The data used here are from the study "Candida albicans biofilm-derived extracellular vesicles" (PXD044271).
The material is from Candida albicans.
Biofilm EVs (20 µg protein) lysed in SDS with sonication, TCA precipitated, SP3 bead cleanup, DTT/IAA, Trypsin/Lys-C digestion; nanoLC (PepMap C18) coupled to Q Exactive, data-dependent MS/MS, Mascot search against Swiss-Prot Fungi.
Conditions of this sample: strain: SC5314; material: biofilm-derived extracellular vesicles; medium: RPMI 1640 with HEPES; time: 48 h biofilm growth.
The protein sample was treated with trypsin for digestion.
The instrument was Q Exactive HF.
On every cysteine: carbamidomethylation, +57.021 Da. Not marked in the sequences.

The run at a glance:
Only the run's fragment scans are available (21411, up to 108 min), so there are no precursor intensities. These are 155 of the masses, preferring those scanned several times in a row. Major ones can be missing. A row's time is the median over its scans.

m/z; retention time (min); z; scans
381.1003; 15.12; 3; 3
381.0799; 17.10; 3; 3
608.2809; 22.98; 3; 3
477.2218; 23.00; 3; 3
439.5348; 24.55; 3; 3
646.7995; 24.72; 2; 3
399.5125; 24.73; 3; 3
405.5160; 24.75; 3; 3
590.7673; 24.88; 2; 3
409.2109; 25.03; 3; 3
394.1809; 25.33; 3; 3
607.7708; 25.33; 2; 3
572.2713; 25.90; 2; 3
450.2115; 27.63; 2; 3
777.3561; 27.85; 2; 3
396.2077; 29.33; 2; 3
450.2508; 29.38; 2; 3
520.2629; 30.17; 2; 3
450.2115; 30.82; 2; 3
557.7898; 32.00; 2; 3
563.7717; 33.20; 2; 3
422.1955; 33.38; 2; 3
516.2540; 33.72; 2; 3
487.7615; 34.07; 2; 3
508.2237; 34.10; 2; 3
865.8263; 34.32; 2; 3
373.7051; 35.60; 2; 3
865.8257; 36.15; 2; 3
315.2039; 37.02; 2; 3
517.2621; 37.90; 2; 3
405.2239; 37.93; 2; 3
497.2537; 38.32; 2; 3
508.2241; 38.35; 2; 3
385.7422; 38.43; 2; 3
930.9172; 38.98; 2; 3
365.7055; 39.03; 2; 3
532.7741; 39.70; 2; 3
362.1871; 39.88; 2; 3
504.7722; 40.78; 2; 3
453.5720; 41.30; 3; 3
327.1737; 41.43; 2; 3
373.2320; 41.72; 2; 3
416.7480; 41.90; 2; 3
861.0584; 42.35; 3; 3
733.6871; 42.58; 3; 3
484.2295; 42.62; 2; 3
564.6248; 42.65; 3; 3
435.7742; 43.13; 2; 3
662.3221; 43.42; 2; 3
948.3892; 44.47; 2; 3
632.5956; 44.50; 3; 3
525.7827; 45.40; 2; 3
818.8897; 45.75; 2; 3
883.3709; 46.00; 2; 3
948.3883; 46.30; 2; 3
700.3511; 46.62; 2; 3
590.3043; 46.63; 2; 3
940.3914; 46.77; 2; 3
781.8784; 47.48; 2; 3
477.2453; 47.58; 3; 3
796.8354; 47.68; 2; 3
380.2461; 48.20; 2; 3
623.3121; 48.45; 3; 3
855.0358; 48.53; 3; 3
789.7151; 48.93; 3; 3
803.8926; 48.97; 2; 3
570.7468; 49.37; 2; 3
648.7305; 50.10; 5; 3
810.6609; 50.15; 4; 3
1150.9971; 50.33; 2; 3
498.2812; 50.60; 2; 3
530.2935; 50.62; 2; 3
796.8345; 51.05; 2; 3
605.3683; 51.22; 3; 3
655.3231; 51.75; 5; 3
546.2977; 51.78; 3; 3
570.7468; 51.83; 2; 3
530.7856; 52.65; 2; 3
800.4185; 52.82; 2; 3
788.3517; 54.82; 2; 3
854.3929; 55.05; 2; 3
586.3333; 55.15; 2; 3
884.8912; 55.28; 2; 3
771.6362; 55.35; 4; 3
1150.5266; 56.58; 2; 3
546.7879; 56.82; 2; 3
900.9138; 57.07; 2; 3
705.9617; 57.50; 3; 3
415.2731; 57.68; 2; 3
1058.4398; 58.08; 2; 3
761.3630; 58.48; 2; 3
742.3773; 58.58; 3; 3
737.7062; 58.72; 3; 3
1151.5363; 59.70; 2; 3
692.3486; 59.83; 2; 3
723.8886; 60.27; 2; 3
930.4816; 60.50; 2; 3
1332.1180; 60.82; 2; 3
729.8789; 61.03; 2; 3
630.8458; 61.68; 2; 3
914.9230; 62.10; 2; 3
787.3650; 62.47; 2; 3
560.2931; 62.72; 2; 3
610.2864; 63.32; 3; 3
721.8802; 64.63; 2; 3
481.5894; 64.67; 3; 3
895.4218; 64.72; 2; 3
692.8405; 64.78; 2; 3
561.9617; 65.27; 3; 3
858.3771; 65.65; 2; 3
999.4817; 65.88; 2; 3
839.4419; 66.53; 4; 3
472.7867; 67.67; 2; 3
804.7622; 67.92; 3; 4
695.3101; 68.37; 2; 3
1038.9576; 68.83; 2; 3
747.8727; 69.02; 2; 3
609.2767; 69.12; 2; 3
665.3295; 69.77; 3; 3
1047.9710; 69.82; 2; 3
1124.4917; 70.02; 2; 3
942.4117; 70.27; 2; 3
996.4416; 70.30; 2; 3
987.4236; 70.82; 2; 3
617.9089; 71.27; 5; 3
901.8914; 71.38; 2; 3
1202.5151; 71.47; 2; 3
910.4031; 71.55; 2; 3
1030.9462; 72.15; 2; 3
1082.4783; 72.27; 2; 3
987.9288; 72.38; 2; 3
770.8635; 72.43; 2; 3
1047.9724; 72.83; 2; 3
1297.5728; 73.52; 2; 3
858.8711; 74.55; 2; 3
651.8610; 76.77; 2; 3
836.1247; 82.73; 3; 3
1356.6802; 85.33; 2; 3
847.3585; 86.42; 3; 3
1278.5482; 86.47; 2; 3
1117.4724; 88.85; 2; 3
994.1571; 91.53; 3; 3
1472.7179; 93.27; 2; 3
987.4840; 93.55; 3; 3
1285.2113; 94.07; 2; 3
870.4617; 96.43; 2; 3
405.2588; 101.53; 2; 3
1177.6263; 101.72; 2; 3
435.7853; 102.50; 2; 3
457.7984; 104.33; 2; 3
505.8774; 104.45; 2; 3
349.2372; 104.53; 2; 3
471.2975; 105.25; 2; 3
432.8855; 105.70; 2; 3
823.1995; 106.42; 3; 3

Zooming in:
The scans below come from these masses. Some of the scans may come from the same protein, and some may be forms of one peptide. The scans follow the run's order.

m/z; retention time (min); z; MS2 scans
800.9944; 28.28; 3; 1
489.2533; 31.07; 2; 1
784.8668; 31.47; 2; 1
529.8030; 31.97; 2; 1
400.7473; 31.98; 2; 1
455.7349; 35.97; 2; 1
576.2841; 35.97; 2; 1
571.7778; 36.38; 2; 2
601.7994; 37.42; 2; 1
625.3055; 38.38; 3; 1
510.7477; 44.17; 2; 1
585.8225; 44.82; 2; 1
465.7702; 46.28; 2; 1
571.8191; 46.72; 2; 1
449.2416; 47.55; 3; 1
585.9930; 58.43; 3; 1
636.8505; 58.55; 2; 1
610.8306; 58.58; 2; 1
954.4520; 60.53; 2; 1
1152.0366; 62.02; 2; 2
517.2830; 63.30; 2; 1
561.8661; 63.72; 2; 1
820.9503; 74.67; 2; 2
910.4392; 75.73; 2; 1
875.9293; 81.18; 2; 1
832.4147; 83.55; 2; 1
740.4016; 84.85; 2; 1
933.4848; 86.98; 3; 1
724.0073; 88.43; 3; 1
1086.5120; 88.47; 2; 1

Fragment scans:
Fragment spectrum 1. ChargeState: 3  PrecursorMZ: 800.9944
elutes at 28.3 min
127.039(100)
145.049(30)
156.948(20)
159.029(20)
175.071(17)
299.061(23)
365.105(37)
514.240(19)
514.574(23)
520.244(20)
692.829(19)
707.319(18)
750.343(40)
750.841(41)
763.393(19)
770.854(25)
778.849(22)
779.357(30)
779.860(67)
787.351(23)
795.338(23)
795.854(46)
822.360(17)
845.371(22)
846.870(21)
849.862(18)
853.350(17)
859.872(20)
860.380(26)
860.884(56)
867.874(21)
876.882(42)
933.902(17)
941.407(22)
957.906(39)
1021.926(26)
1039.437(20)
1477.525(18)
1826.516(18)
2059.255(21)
Fragment ions: none made
Matches: unidentified

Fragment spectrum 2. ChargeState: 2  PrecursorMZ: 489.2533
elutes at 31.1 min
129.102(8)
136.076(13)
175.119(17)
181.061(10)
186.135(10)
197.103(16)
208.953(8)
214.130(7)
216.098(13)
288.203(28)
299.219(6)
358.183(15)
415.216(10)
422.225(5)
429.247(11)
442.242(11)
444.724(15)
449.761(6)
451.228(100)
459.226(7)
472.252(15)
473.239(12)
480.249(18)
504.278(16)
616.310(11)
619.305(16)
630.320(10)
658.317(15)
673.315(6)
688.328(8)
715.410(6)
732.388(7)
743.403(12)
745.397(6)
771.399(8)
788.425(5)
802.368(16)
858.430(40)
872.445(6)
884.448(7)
Fragment ions: none made
Matches: not identified

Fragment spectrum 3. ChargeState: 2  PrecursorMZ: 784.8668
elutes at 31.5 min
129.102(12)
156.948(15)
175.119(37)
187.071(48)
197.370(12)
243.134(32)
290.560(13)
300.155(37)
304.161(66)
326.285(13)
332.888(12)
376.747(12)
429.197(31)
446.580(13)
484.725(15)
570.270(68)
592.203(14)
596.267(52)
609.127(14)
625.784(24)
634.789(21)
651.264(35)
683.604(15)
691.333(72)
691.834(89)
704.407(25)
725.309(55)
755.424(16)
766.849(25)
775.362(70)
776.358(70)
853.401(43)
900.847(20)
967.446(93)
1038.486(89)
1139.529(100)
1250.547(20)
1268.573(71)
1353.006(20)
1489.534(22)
Fragment ions: none made
Matches: none found

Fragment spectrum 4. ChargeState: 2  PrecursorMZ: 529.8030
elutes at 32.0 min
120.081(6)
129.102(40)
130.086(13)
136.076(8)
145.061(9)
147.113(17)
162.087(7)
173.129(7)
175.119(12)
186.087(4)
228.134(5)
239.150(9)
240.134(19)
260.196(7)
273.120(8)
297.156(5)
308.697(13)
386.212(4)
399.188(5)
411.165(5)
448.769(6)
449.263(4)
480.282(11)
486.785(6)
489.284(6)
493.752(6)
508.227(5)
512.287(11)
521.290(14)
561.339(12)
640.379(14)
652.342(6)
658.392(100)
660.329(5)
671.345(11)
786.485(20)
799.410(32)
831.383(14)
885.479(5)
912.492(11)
Fragment ions: 147.113 y1, 260.196 y2, 561.339 y5, 658.392 y6, 786.485 y7, 145.061 b2, 273.120 b3, 652.342 b7, 799.410 b8, 912.492 b9, 129.102 y1-H2O, 130.086 y1-NH3, 449.263 y8-NH3(2+), 521.290 precursor-NH3(2+), 186.087 GQ internal, 512.287 PPGFI internal, 120.081 immonium F
Matches:
#1 SGQKPPGFIK [0.99]
Source protein: Mitochondrial thiamine pyrophosphate carrier 1 (SFC1, A0A1D8PNY6)

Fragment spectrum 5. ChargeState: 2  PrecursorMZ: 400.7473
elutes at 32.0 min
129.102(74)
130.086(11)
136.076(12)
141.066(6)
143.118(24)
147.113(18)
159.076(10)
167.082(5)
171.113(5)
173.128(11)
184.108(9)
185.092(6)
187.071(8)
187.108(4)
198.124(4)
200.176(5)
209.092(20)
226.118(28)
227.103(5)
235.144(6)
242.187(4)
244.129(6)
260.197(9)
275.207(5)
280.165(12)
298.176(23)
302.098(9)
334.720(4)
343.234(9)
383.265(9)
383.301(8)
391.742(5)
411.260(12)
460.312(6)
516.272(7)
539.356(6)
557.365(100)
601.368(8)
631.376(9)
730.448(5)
Fragment ions: 147.113 y1, 260.197 y2, 460.312 y4, 557.365 y5, 343.234 y6(2+), 244.129 b2, 129.102 y1-H2O, 130.086 y1-NH3, 242.187 y2-H2O, 539.356 y5-H2O, 334.720 y6-NH3(2+), 226.118 b2-H2O, 227.103 b2-NH3, 391.742 precursor-H2O(2+), 280.165 PSL-H2O internal, 298.176 PSL internal, 411.260 PSLL internal
Matches:
#1 DKPSLLK [0.99]
Source protein: Metalloendopeptidase (PRD1, Q5A2A7)

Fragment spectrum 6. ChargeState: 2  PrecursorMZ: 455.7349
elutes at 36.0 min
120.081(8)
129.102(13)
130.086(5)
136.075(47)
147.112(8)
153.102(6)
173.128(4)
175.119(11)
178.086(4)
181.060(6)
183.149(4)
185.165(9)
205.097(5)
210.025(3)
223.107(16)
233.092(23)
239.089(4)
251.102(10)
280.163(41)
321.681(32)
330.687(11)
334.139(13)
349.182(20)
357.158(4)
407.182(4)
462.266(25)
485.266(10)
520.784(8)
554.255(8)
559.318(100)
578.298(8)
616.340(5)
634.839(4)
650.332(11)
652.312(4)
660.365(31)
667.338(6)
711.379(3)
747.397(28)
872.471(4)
Fragment ions: 175.119 y1, 349.182 y3, 462.266 y4, 559.318 y5, 280.163 y5(2+), 660.365 y6, 330.687 y6(2+), 747.397 y7, 251.102 b2, 321.681 y6-H2O(2+), 233.092 b2-H2O, 334.139 b3-H2O, 223.107 a2, 136.075 immonium Y
Matches:
#1 YSTPLSSR [0.99]
Source protein: Adenylosuccinate lyase (ADE13, A0A1D8PT56)

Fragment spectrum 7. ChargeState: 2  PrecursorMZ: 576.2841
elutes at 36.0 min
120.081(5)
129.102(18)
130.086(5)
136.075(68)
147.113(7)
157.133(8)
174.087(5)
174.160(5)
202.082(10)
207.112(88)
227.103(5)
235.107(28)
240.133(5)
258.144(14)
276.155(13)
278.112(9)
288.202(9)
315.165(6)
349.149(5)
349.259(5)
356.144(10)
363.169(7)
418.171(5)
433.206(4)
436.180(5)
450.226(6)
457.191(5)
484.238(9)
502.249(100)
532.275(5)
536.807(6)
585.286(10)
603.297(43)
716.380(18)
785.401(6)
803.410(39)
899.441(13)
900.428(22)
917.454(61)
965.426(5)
Fragment ions: 147.113 y1, 276.155 y2, 502.249 y4, 603.297 y5, 716.380 y6, 803.410 y7, 917.454 y8, 235.107 b2, 349.149 b3, 436.180 b4, 129.102 y1-H2O, 130.086 y1-NH3, 258.144 y2-H2O, 484.238 y4-H2O, 585.286 y5-H2O, 785.401 y7-H2O, 899.441 y8-H2O, 900.428 y8-NH3, 450.226 y8-H2O(2+), 418.171 b4-H2O, 207.112 a2, 174.087 NS-CO internal, 202.082 NS internal, 227.103 PE internal, 278.112 YN internal, 315.165 NSL internal, 356.144 PEE internal, 457.191 TPEE internal, 136.075 immonium Y
Matches:
#1 AYNSLTPEEK [0.99]
Source protein: Endoplasmic reticulum transmembrane protein (CAALFM_C400410WA, Q59UQ1)

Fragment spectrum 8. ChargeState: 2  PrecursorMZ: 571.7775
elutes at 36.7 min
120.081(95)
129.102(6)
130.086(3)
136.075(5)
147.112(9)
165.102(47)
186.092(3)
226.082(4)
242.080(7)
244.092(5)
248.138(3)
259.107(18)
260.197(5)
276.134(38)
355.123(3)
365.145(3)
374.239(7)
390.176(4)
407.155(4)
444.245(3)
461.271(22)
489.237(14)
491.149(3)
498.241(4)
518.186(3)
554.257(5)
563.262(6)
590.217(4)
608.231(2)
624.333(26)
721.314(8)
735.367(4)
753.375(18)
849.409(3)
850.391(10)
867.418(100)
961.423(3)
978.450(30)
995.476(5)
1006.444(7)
Fragment ions: 147.112 y1, 260.197 y2, 374.239 y3, 461.271 y4, 624.333 y5, 753.375 y6, 867.418 y7, 995.476 y8, 498.241 y8(2+), 276.134 b2, 390.176 b3, 129.102 y1-H2O, 130.086 y1-NH3, 444.245 y4-NH3, 735.367 y6-H2O, 849.409 y7-H2O, 850.391 y7-NH3, 489.237 y8-H2O(2+), 259.107 b2-NH3, 248.138 a2, 563.262 precursor-NH3(2+), 226.082 NE-H2O internal, 244.092 NE internal, 365.145 YSN internal, 407.155 NEY internal, 120.081 immonium F, 136.075 immonium Y
Matches:
#1 FQNEYSNIK [0.99]
Source protein: Thioredoxin (TRX1, A0A1D8PU69)

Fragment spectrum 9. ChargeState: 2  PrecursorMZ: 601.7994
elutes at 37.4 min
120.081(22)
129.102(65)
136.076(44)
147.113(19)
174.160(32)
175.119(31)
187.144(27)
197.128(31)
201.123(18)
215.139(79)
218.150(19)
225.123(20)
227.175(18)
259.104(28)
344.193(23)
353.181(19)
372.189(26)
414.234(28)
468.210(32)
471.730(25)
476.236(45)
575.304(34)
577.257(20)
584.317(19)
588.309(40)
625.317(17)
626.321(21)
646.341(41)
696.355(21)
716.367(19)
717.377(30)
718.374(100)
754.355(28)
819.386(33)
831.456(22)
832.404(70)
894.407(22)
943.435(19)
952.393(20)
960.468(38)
Fragment ions: 147.113 y1, 218.150 y2, 476.236 y4, 575.304 y5, 646.341 y6, 717.377 y7, 832.404 y8, 960.468 y9, 129.102 y1-H2O, 201.123 y2-NH3, 943.435 y9-NH3, 471.730 y9-H2O(2+), 225.123 b2-H2O, 353.181 b3-H2O, 468.210 b4-H2O, 215.139 a2
Matches:
#1 EIQDAAVEEAK [0.99]
Source protein: Adenylosuccinate lyase (ADE13, A0A1D8PT56)

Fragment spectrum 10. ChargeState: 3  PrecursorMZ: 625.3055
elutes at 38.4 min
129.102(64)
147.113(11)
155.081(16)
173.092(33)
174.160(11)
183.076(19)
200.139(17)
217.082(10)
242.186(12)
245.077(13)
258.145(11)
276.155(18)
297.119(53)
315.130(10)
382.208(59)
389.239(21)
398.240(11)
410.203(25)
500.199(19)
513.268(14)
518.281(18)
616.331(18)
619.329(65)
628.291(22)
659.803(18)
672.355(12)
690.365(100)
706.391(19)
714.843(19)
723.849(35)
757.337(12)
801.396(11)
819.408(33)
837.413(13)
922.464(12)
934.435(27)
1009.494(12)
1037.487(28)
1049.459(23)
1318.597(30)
Fragment ions: 147.113 y1, 276.155 y2, 389.239 y3, 518.281 y4, 619.329 y5, 690.365 y6, 819.408 y7, 410.203 y7(2+), 934.435 y8, 1049.459 y9, 1318.597 y12, 659.803 y12(2+), 723.849 y13(2+), 837.413 y15(2+), 315.130 b3, 628.291 b12(2+), 129.102 y1-H2O, 258.145 y2-H2O, 672.355 y6-H2O, 801.396 y7-H2O, 714.843 y13-H2O(2+), 183.076 b2-H2O, 297.119 b3-H2O, 706.391 b7-H2O, 922.464 b9-H2O, 1037.487 b10-H2O, 173.092 a2, 217.082 TD internal, 242.186 IK internal, 245.077 DE internal, 398.240 KPAT internal, 500.199 PATDD internal
Matches:
#1 EANIKPATDDEATEIEK [0.99]
Source protein: Endoplasmic reticulum transmembrane protein (CAALFM_C400410WA, Q59UQ1)

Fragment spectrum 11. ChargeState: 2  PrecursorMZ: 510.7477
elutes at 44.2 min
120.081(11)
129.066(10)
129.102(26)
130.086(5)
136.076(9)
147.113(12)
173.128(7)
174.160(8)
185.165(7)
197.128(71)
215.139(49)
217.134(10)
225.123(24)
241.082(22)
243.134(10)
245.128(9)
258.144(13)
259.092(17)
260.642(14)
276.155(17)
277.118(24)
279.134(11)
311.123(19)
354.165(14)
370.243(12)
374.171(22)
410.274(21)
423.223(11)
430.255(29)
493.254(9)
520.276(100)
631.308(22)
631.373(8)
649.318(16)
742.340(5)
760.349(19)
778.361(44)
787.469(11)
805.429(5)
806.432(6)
Fragment ions: 147.113 y1, 276.155 y2, 423.223 y3, 520.276 y4, 260.642 y4(2+), 649.318 y5, 778.361 y6, 243.134 b2, 129.102 y1-H2O, 130.086 y1-NH3, 258.144 y2-H2O, 631.308 y5-H2O, 760.349 y6-H2O, 225.123 b2-H2O, 354.165 b3-H2O, 215.139 a2, 217.134 PF-CO internal, 241.082 EE-H2O internal, 245.128 PF internal, 259.092 EE internal, 277.118 FE internal, 374.171 EPF internal, 120.081 immonium F
Matches:
#1 EIEEPFEK [0.99]
Source protein: Adenylosuccinate lyase (ADE13, A0A1D8PT56)

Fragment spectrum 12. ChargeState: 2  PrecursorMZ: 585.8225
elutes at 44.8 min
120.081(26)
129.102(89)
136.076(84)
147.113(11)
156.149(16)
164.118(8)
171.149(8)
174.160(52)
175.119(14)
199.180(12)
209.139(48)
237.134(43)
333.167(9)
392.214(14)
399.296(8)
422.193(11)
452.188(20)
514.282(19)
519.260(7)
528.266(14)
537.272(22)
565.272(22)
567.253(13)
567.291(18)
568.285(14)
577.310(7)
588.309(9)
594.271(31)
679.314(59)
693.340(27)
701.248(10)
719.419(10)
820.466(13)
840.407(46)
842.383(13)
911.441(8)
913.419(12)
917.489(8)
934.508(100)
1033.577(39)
Fragment ions: 175.119 y1, 719.419 y6, 820.466 y7, 934.508 y8, 1033.577 y9, 237.134 b2, 917.489 y8-NH3, 333.167 b3-H2O, 209.139 a2, 577.310 precursor-NH3(2+), 120.081 immonium F
Matches:
#1 HVNTGLFNLR [0.95]
Source protein: Metalloendopeptidase (PRD1, Q5A2A7)
Further peaks fit a co-eluting peptide: HEGAGINYAFVSDSSAK, 3+, precursor 584.95. Ions: 147.113 y1, 392.214 y4, 452.188 b5, 565.272 b6, 594.271 y6, 679.314 b7, 693.340 y7, 840.407 y8, 842.383 b8, 911.441 y9, 913.419 b9

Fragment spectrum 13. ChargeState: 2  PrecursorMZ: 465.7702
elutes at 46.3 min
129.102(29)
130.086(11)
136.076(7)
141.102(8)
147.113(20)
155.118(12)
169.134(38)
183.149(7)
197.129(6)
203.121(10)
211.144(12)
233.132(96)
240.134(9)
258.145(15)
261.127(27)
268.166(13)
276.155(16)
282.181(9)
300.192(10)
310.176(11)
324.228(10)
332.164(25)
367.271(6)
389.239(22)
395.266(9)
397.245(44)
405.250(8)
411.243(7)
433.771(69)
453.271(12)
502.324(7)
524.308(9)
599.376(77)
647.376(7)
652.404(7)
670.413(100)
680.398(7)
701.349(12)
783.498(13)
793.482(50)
Fragment ions: 147.113 y1, 276.155 y2, 389.239 y3, 502.324 y4, 599.376 y5, 300.192 y5(2+), 670.413 y6, 783.498 y7, 261.127 b2, 332.164 b3, 129.102 y1-H2O, 130.086 y1-NH3, 258.145 y2-H2O, 652.404 y6-H2O, 197.129 b2-CH4SO, 268.166 b3-CH4SO, 233.132 a2, 433.771 precursor-CH4SO(2+), 183.149 PL-CO internal, 211.144 PL internal, 282.181 IAP internal, 324.228 PLL internal, 395.266 IAPL internal, 453.271 PLLE internal
Matches:
#1 M[Oxidation]IAPLLEK [0.99]
Source protein: Thioredoxin (TRX1, A0A1D8PU69)

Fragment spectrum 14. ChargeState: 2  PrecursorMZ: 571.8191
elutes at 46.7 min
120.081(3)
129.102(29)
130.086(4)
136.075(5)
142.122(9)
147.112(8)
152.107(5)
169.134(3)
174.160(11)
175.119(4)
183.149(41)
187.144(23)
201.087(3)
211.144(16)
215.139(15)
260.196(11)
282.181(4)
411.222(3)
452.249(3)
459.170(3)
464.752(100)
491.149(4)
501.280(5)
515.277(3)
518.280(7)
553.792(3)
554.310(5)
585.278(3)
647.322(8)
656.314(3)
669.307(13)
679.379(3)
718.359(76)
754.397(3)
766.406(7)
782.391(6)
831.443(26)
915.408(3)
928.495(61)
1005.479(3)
Fragment ions: 147.112 y1, 260.196 y2, 518.280 y4, 647.322 y5, 718.359 y6, 831.443 y7, 928.495 y8, 464.752 y8(2+), 515.277 y9(2+), 215.139 b2, 754.397 b7, 129.102 y1-H2O, 130.086 y1-NH3, 187.144 a2, 183.149 PI-CO internal, 201.087 AE internal, 211.144 PI internal, 282.181 PIA internal, 411.222 PIAE internal, 459.170 AEEE internal, 669.307 PIAEEE internal
Matches:
#1 LTPIAEEELK [0.99]
Source protein: Metalloendopeptidase (PRD1, Q5A2A7)

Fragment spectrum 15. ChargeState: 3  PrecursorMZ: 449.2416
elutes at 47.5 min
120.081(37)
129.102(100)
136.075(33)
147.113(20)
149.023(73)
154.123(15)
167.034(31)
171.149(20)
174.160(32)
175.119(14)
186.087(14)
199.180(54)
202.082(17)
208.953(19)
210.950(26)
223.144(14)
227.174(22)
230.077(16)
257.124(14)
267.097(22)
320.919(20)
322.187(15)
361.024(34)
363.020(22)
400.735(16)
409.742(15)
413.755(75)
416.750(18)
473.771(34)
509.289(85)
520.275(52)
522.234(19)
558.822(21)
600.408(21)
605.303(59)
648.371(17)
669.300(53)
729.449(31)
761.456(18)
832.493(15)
Fragment ions: 147.113 y1, 520.275 y4, 648.371 y5, 761.456 y6, 832.493 y7, 416.750 y7(2+), 473.771 y8(2+), 509.289 y9(2+), 558.822 y10(2+), 230.077 b2, 129.102 y1-H2O, 202.082 a2, 257.124 ANA internal, 120.081 immonium F
Matches:
#1 NDVANALKPFEK [0.99]
Source protein: Adenylosuccinate lyase (ADE13, A0A1D8PT56)

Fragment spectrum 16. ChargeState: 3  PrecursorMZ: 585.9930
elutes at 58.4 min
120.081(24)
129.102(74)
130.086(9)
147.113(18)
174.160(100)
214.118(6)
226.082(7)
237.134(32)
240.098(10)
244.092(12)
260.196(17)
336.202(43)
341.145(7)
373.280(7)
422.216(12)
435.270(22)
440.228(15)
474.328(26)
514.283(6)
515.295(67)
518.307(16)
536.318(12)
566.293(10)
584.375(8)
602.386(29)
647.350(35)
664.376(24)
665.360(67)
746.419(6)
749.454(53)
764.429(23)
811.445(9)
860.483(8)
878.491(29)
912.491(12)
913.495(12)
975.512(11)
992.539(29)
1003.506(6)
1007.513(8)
Fragment ions: 147.113 y1, 260.196 y2, 373.280 y3, 474.328 y4, 602.386 y5, 749.454 y6, 992.539 y8, 237.134 b2, 336.202 b3, 435.270 b4, 536.318 b5, 665.360 b6, 764.429 b7, 1007.513 b9, 129.102 y1-H2O, 130.086 y1-NH3, 584.375 y5-H2O, 860.483 y7-H2O, 975.512 y8-NH3, 518.307 b5-H2O, 647.350 b6-H2O, 746.419 b7-H2O, 214.118 VN internal, 226.082 NE-H2O internal, 244.092 NE internal, 120.081 immonium F
Matches:
#1 VHVVTEVNEFQTLLK [0.99]
Source protein: Thioredoxin (TRX1, A0A1D8PU69)

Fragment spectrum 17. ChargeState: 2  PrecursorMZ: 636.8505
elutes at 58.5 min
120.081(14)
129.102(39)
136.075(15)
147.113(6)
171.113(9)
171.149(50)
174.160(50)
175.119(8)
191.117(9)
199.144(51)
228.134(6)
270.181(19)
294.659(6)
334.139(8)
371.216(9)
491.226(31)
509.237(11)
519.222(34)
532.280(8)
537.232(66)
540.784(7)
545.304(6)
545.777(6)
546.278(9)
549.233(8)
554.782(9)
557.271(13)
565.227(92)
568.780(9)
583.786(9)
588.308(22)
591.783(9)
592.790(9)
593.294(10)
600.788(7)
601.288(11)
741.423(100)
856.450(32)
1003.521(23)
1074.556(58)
Fragment ions: 175.119 y1, 545.304 y4, 741.423 y6, 371.216 y6(2+), 1003.521 y8, 1074.556 y9, 199.144 b2, 270.181 b3, 532.280 b5, 856.450 b8, 171.149 a2, 171.113 VA internal, 228.134 VQ internal, 334.139 AFD internal, 120.081 immonium F
Matches:
#1 VVAFDPVQIER [0.99]
Source protein: Single-stranded DNA-binding protein (RIM1, Q5AA01)

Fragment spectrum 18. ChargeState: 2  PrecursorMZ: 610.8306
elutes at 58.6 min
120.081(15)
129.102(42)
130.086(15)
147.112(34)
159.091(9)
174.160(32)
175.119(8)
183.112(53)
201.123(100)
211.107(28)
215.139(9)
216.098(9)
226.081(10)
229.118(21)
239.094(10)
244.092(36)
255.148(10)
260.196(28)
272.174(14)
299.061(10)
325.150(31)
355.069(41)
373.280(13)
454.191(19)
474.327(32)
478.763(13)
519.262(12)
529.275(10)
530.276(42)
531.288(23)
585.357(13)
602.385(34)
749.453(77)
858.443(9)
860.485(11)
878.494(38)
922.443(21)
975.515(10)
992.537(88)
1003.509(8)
Compared with scan 16, the neutral mass is about 535.31 Da lighter. The peaks in common include scan 16's y1, y2, y3, y4, y5, y6 and y8. Shifted by that mass: scan 16's b7 to 229.118 (b2 here).
Fragment ions: 147.112 y1, 260.196 y2, 373.280 y3, 474.327 y4, 602.385 y5, 749.453 y6, 878.494 y7, 992.537 y8, 229.118 b2, 129.102 y1-H2O, 130.086 y1-NH3, 585.357 y5-NH3, 860.485 y7-H2O, 975.515 y8-NH3, 211.107 b2-H2O, 325.150 b3-H2O, 454.191 b4-H2O, 201.123 a2, 215.139 TL internal, 216.098 NE-CO internal, 226.081 NE-H2O internal, 244.092 NE internal, 120.081 immonium F
Matches:
#1 EVNEFQTLLK [0.99]
Source protein: Thioredoxin (TRX1, A0A1D8PU69)

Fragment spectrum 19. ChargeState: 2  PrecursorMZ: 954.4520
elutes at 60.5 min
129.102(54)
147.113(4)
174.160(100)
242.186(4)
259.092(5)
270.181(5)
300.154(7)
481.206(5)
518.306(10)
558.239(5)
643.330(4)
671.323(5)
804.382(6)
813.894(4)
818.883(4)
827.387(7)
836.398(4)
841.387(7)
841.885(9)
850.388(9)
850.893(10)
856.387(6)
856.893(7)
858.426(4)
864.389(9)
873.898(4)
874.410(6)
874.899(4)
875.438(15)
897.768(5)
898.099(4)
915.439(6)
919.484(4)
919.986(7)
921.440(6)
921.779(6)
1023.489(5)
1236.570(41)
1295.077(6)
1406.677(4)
Fragment ions: 147.113 y1, 1236.570 y10, 1406.677 y12, 259.092 b2, 558.239 b5, 671.323 b6, 129.102 y1-H2O, 643.330 a6
Matches:
#1 EELEGIPEDTLNQYEK with an M+1 precursor [0.75]
Source protein: Metalloendopeptidase (PRD1, Q5A2A7), if the peptide is right

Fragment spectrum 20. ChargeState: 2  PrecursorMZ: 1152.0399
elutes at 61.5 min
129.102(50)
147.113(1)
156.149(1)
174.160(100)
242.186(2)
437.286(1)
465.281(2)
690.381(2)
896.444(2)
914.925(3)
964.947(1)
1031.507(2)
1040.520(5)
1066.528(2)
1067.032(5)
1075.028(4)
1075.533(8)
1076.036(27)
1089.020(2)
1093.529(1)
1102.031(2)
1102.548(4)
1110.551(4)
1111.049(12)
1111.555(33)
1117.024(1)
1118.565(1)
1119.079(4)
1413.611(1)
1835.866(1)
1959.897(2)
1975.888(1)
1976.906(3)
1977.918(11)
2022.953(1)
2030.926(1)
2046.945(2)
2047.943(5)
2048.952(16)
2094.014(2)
Fragment ions: none made
Matches: unidentified

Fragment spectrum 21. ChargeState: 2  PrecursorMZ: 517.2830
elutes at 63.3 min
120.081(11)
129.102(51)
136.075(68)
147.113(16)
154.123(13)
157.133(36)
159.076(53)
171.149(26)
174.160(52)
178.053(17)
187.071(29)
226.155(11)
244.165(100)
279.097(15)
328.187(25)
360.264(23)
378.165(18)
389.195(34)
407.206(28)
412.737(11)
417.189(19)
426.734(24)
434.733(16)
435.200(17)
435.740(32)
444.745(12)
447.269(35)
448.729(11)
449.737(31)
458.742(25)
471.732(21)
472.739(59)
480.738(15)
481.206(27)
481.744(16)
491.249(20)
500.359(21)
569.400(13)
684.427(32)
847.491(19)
Fragment ions: 147.113 y1, 244.165 y2, 569.400 y5, 684.427 y6, 847.491 y7, 187.071 b2, 129.102 y1-H2O, 226.155 y2-H2O, 159.076 a2, 328.187 DVL internal, 378.165 YDV internal, 491.249 YDVL internal, 136.075 immonium Y
Matches:
#1 DAYDVLIPK [0.99]
Source protein: Adenylosuccinate lyase (ADE13, A0A1D8PT56)

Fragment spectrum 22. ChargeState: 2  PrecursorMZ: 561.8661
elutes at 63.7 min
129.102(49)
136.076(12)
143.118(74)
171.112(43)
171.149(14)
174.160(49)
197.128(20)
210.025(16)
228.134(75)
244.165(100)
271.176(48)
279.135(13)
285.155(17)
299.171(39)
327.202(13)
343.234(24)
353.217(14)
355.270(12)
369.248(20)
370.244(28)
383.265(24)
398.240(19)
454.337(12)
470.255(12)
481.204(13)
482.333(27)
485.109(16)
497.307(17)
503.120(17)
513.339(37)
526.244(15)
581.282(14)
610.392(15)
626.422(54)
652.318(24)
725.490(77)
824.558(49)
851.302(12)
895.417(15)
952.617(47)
Fragment ions: 244.165 y2, 343.234 y3, 513.339 y5, 626.422 y6, 725.490 y7, 824.558 y8, 952.617 y10, 171.112 b2, 228.134 b3, 299.171 b4, 398.240 b5, 497.307 b6, 610.392 b7, 129.102 y1-H2O, 143.118 a2, 271.176 a4, 370.244 a5, 197.128 VP internal, 327.202 GAVV internal, 369.248 VVIG internal, 383.265 AVVI internal
Matches:
#1 GLGAVVIGIVPK [0.99]
Source protein: Mitochondrial thiamine pyrophosphate carrier 1 (SFC1, A0A1D8PNY6)

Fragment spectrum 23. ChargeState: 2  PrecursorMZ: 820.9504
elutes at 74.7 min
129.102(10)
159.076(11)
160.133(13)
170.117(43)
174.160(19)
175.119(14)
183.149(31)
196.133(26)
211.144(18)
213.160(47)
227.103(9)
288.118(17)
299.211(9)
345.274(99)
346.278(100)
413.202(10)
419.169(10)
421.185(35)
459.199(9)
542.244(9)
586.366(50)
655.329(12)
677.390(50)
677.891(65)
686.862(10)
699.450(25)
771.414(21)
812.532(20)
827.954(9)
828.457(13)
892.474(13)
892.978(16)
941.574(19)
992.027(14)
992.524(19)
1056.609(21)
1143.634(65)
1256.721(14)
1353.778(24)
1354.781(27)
Fragment ions: 175.119 y1, 586.366 y5, 699.450 y6, 812.532 y7, 941.574 y8, 1056.609 y9, 1143.634 y10, 1256.721 y11, 1353.778 y12, 677.390 y12(2+), 159.076 b2, 288.118 b3, 413.202 PISD internal, 542.244 PISDE internal, 655.329 PISDEL internal, 677.891 y12(2+) iso1, 1354.781 y12 iso1
Matches:
#1 TGEPISDELIGQLIR [0.99]
Source protein: Metalloendopeptidase (PRD1, Q5A2A7)

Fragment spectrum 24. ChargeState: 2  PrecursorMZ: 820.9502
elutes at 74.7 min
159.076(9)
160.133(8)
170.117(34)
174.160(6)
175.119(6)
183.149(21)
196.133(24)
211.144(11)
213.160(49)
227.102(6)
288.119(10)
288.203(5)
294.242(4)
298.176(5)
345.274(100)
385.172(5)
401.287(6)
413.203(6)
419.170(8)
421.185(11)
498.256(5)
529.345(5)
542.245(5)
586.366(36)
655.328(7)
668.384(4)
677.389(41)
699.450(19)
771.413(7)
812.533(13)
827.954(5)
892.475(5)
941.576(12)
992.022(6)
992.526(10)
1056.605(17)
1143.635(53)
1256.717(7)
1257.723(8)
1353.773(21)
Same precursor as scan 23 and at about the same time. Shared peaks include that scan's y6, y7, y8, y9, y10, y11, y12 and y12(2+).
Fragment ions: 175.119 y1, 288.203 y2, 401.287 y3, 529.345 y4, 586.366 y5, 699.450 y6, 812.533 y7, 941.576 y8, 1056.605 y9, 1143.635 y10, 1256.717 y11, 1353.773 y12, 677.389 y12(2+), 159.076 b2, 288.119 b3, 385.172 b4, 498.256 b5, 668.384 y12-H2O(2+), 183.149 PI-CO internal, 211.144 PI internal, 227.102 EP internal, 298.176 PIS internal, 413.203 PISD internal, 542.245 PISDE internal, 655.328 PISDEL internal, 1257.723 y11 iso1
Matches:
#1 TGEPISDELIGQLIR [0.99]
Source protein: Metalloendopeptidase (PRD1, Q5A2A7)

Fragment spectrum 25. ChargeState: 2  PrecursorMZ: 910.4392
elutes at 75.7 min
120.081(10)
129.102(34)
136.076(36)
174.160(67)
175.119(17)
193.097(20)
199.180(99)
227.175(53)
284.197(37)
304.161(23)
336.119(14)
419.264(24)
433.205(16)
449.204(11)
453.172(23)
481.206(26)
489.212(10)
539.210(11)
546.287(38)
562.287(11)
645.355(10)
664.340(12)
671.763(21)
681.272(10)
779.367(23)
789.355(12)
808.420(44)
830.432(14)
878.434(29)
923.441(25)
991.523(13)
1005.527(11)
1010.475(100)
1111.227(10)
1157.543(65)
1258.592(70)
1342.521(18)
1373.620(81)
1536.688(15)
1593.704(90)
Fragment ions: 175.119 y1, 304.161 y2, 433.205 y3, 546.287 y4, 645.355 y5, 808.420 y6, 923.441 y7, 1010.475 y8, 1157.543 y9, 1258.592 y10, 1373.620 y11, 1536.688 y12, 1593.704 y13, 227.175 b2, 284.197 b3, 562.287 b5, 199.180 a2, 336.119 GYD internal, 449.204 LGYD internal, 120.081 immonium F, 136.076 immonium Y
Matches:
#1 LLGYDTFSDYVLEER [0.99]
Source protein: Metalloendopeptidase (PRD1, Q5A2A7)

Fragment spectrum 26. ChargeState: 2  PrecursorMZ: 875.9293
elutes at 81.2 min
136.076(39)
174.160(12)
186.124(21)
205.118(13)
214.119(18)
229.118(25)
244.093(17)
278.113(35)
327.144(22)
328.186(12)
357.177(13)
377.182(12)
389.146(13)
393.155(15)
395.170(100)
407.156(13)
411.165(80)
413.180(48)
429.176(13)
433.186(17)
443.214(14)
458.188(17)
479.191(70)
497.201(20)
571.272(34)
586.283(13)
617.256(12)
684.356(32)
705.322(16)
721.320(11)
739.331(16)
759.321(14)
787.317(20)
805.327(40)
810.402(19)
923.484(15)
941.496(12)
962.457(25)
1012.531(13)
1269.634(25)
Fragment ions: 205.118 y2, 739.331 y6, 229.118 b2, 328.186 b3, 443.214 b4, 571.272 b5, 684.356 b6, 941.496 b9, 1012.531 b10, 1269.634 b12, 721.320 y6-H2O, 810.402 b8-H2O, 923.484 b9-H2O, 357.177 DQL internal, 377.182 YNV internal, 389.146 EYN-H2O internal, 407.156 EYN internal, 458.188 DVDQ internal, 136.076 immonium Y
Matches:
#1 IDVDQLGSLAQEYNVS [0.99]
Source protein: Thioredoxin (TRX1, A0A1D8PU69)

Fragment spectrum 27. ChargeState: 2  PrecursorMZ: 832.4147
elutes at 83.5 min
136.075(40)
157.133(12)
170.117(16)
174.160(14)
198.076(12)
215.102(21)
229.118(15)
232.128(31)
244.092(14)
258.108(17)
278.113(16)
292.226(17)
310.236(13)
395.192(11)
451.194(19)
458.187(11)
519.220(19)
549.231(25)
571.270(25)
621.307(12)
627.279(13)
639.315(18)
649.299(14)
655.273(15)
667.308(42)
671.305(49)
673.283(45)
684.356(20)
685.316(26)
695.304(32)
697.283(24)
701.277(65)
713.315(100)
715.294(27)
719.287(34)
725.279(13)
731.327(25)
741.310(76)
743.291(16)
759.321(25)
Compared with scan 26, the neutral mass is about 87.03 Da lighter. Shared peaks include scan 26's b2, b5 and b6.
Fragment ions: 232.128 y2, 395.192 y3, 229.118 b2, 571.270 b5, 684.356 b6, 215.102 y2-NH3, 136.075 immonium Y
Matches:
#1 IDVDQLGSLAQEYNV [0.85]
Source protein: Thioredoxin (TRX1, A0A1D8PU69)

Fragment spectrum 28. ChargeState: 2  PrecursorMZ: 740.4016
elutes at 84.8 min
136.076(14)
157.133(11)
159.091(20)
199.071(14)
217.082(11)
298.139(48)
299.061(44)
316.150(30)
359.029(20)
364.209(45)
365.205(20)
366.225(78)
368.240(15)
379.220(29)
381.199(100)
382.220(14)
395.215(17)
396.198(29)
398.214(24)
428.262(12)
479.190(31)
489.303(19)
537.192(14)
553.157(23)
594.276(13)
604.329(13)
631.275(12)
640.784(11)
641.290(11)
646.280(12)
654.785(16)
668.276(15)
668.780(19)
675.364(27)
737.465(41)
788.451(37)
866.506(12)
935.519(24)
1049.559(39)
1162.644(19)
Fragment ions: 489.303 y4, 604.329 y5, 675.364 y6, 788.451 y7, 935.519 y8, 1049.559 y9, 1162.644 y10, 217.082 b2, 316.150 b3, 199.071 b2-H2O, 298.139 b3-H2O
Matches:
#1 DTVLNFLADLQTK with an M+2 precursor [0.99]
Source protein: Metalloendopeptidase (PRD1, Q5A2A7)

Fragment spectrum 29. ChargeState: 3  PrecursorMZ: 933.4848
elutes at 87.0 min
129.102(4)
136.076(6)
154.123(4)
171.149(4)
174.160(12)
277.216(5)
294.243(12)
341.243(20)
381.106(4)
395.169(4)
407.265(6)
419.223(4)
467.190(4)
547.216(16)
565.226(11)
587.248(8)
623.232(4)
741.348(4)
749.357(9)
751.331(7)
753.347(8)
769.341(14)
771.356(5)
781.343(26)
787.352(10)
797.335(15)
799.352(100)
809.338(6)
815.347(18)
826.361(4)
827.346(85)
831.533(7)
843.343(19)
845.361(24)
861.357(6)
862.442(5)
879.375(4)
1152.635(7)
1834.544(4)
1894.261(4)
Fragment ions: 407.265 y3, 831.533 y7, 1152.635 y10, 129.102 y1-H2O, 136.076 immonium Y
Matches:
#1 IDVDQLGSLAQEYNVSSM[Oxidation]PTLILFK with an M+1 precursor [0.60]
Source protein: Thioredoxin (TRX1, A0A1D8PU69), if the peptide is right

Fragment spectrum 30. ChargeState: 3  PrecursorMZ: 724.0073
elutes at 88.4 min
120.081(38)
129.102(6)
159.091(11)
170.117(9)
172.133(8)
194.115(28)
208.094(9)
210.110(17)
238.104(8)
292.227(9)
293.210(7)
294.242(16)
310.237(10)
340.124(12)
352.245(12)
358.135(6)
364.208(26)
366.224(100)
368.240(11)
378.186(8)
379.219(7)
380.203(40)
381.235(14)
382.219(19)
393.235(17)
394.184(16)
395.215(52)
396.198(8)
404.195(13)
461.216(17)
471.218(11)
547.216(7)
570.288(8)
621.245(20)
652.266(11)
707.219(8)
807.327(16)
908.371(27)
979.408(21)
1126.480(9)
Fragment ions: 404.195 y3, 461.216 y4, 621.245 y5, 807.327 y6, 908.371 y7, 979.408 y8, 1126.480 y9, 358.135 b3, 471.218 b4, 570.288 b5, 129.102 y1-H2O, 340.124 b3-H2O, 120.081 immonium F, 159.091 immonium W
Matches:
#1 ENNLVIVDFFATWCGPCK [0.99]
Source protein: Thioredoxin (TRX1, A0A1D8PU69)

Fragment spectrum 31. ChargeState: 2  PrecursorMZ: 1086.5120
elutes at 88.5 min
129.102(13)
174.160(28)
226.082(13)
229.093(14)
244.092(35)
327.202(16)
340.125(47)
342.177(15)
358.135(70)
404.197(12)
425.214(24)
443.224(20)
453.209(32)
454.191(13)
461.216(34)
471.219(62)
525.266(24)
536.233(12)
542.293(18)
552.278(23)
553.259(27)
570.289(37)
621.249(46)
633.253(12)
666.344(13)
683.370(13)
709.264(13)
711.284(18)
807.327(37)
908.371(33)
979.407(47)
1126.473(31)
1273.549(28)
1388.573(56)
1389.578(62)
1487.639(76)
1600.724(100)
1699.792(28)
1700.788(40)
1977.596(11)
Fragment ions: 404.197 y3, 461.216 y4, 621.249 y5, 807.327 y6, 908.371 y7, 979.407 y8, 1126.473 y9, 1273.549 y10, 1388.573 y11, 1487.639 y12, 1600.724 y13, 1699.792 y14, 244.092 b2, 358.135 b3, 471.219 b4, 570.289 b5, 683.370 b6, 129.102 y1-H2O, 226.082 b2-H2O, 340.125 b3-H2O, 453.209 b4-H2O, 454.191 b4-NH3, 552.278 b5-H2O, 553.259 b5-NH3, 666.344 b6-NH3, 443.224 a4, 542.293 a5, 229.093 NN internal, 327.202 NLV internal, 342.177 NNL internal, 1389.578 y11 iso1, 1700.788 y14 iso1
Matches:
#1 ENNLVIVDFFATWCGPCK with an M+2 precursor [0.99]
Source protein: Thioredoxin (TRX1, A0A1D8PU69)

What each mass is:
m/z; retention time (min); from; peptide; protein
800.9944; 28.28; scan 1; not assigned; -
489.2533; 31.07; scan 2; not assigned; -
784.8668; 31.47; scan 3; not assigned; -
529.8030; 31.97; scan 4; SGQKPPGFIK; SFC1
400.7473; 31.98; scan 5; DKPSLLK; PRD1
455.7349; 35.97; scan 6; YSTPLSSR; ADE13
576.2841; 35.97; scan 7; AYNSLTPEEK; Endoplasmic reticulum transmembrane protein (Q59UQ1)
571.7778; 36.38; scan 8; FQNEYSNIK; TRX1
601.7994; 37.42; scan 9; EIQDAAVEEAK; ADE13
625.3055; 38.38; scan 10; EANIKPATDDEATEIEK; Endoplasmic reticulum transmembrane protein (Q59UQ1)
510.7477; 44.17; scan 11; EIEEPFEK; ADE13
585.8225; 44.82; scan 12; HVNTGLFNLR; PRD1
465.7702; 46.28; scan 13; M[Oxidation]IAPLLEK; TRX1
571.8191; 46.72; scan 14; LTPIAEEELK; PRD1
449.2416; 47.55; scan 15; NDVANALKPFEK; ADE13
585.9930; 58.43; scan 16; VHVVTEVNEFQTLLK; TRX1
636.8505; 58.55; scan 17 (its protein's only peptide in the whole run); VVAFDPVQIER; RIM1 (rests on one peptide)
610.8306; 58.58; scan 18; EVNEFQTLLK; TRX1
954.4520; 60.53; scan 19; EELEGIPEDTLNQYEK with an M+1 precursor (uncertain); PRD1, if the peptide is right
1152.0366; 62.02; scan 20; not assigned; -
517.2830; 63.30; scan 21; DAYDVLIPK; ADE13
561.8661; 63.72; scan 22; GLGAVVIGIVPK; SFC1
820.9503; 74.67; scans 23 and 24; TGEPISDELIGQLIR; PRD1
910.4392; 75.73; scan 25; LLGYDTFSDYVLEER; PRD1
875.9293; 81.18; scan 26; IDVDQLGSLAQEYNVS; TRX1
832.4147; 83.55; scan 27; IDVDQLGSLAQEYNV; TRX1
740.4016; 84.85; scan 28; DTVLNFLADLQTK with an M+2 precursor; PRD1
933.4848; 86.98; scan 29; IDVDQLGSLAQEYNVSSM[Oxidation]PTLILFK with an M+1 precursor (uncertain); TRX1, if the peptide is right
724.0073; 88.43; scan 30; ENNLVIVDFFATWCGPCK; TRX1
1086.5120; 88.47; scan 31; ENNLVIVDFFATWCGPCK with an M+2 precursor; TRX1

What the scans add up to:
- Scans 4 and 22: 2 peptides of Mitochondrial thiamine pyrophosphate carrier 1 (SFC1, A0A1D8PNY6). These scans cover residues 44-53 and 70-81 of its 303 residues.
- Scans 5, 12, 14, 23, 24, 25 and 28: 6 peptides of Metalloendopeptidase (PRD1, Q5A2A7). These scans cover residues 279-293, 299-321, 477-483, 546-560 and 563-572 of its 702 residues. Scan 19 may belong here too.
- Scans 6, 9, 11, 15 and 21: 5 peptides of Adenylosuccinate lyase (ADE13, A0A1D8PT56). These scans cover residues 7-14, 70-80, 123-131, 274-281 and 460-471 of its 482 residues.
- Scans 7 and 10: 2 peptides of Endoplasmic reticulum transmembrane protein (CAALFM_C400410WA, Q59UQ1). These scans cover residues 131-147 and 172-181 of its 186 residues.
- Scans 8, 13, 16, 18, 26, 27, 30 and 31: 7 peptides of Thioredoxin (TRX1, A0A1D8PU69). These scans cover residues 2-51 and 55-70 of its 103 residues. Scan 29 may belong here too.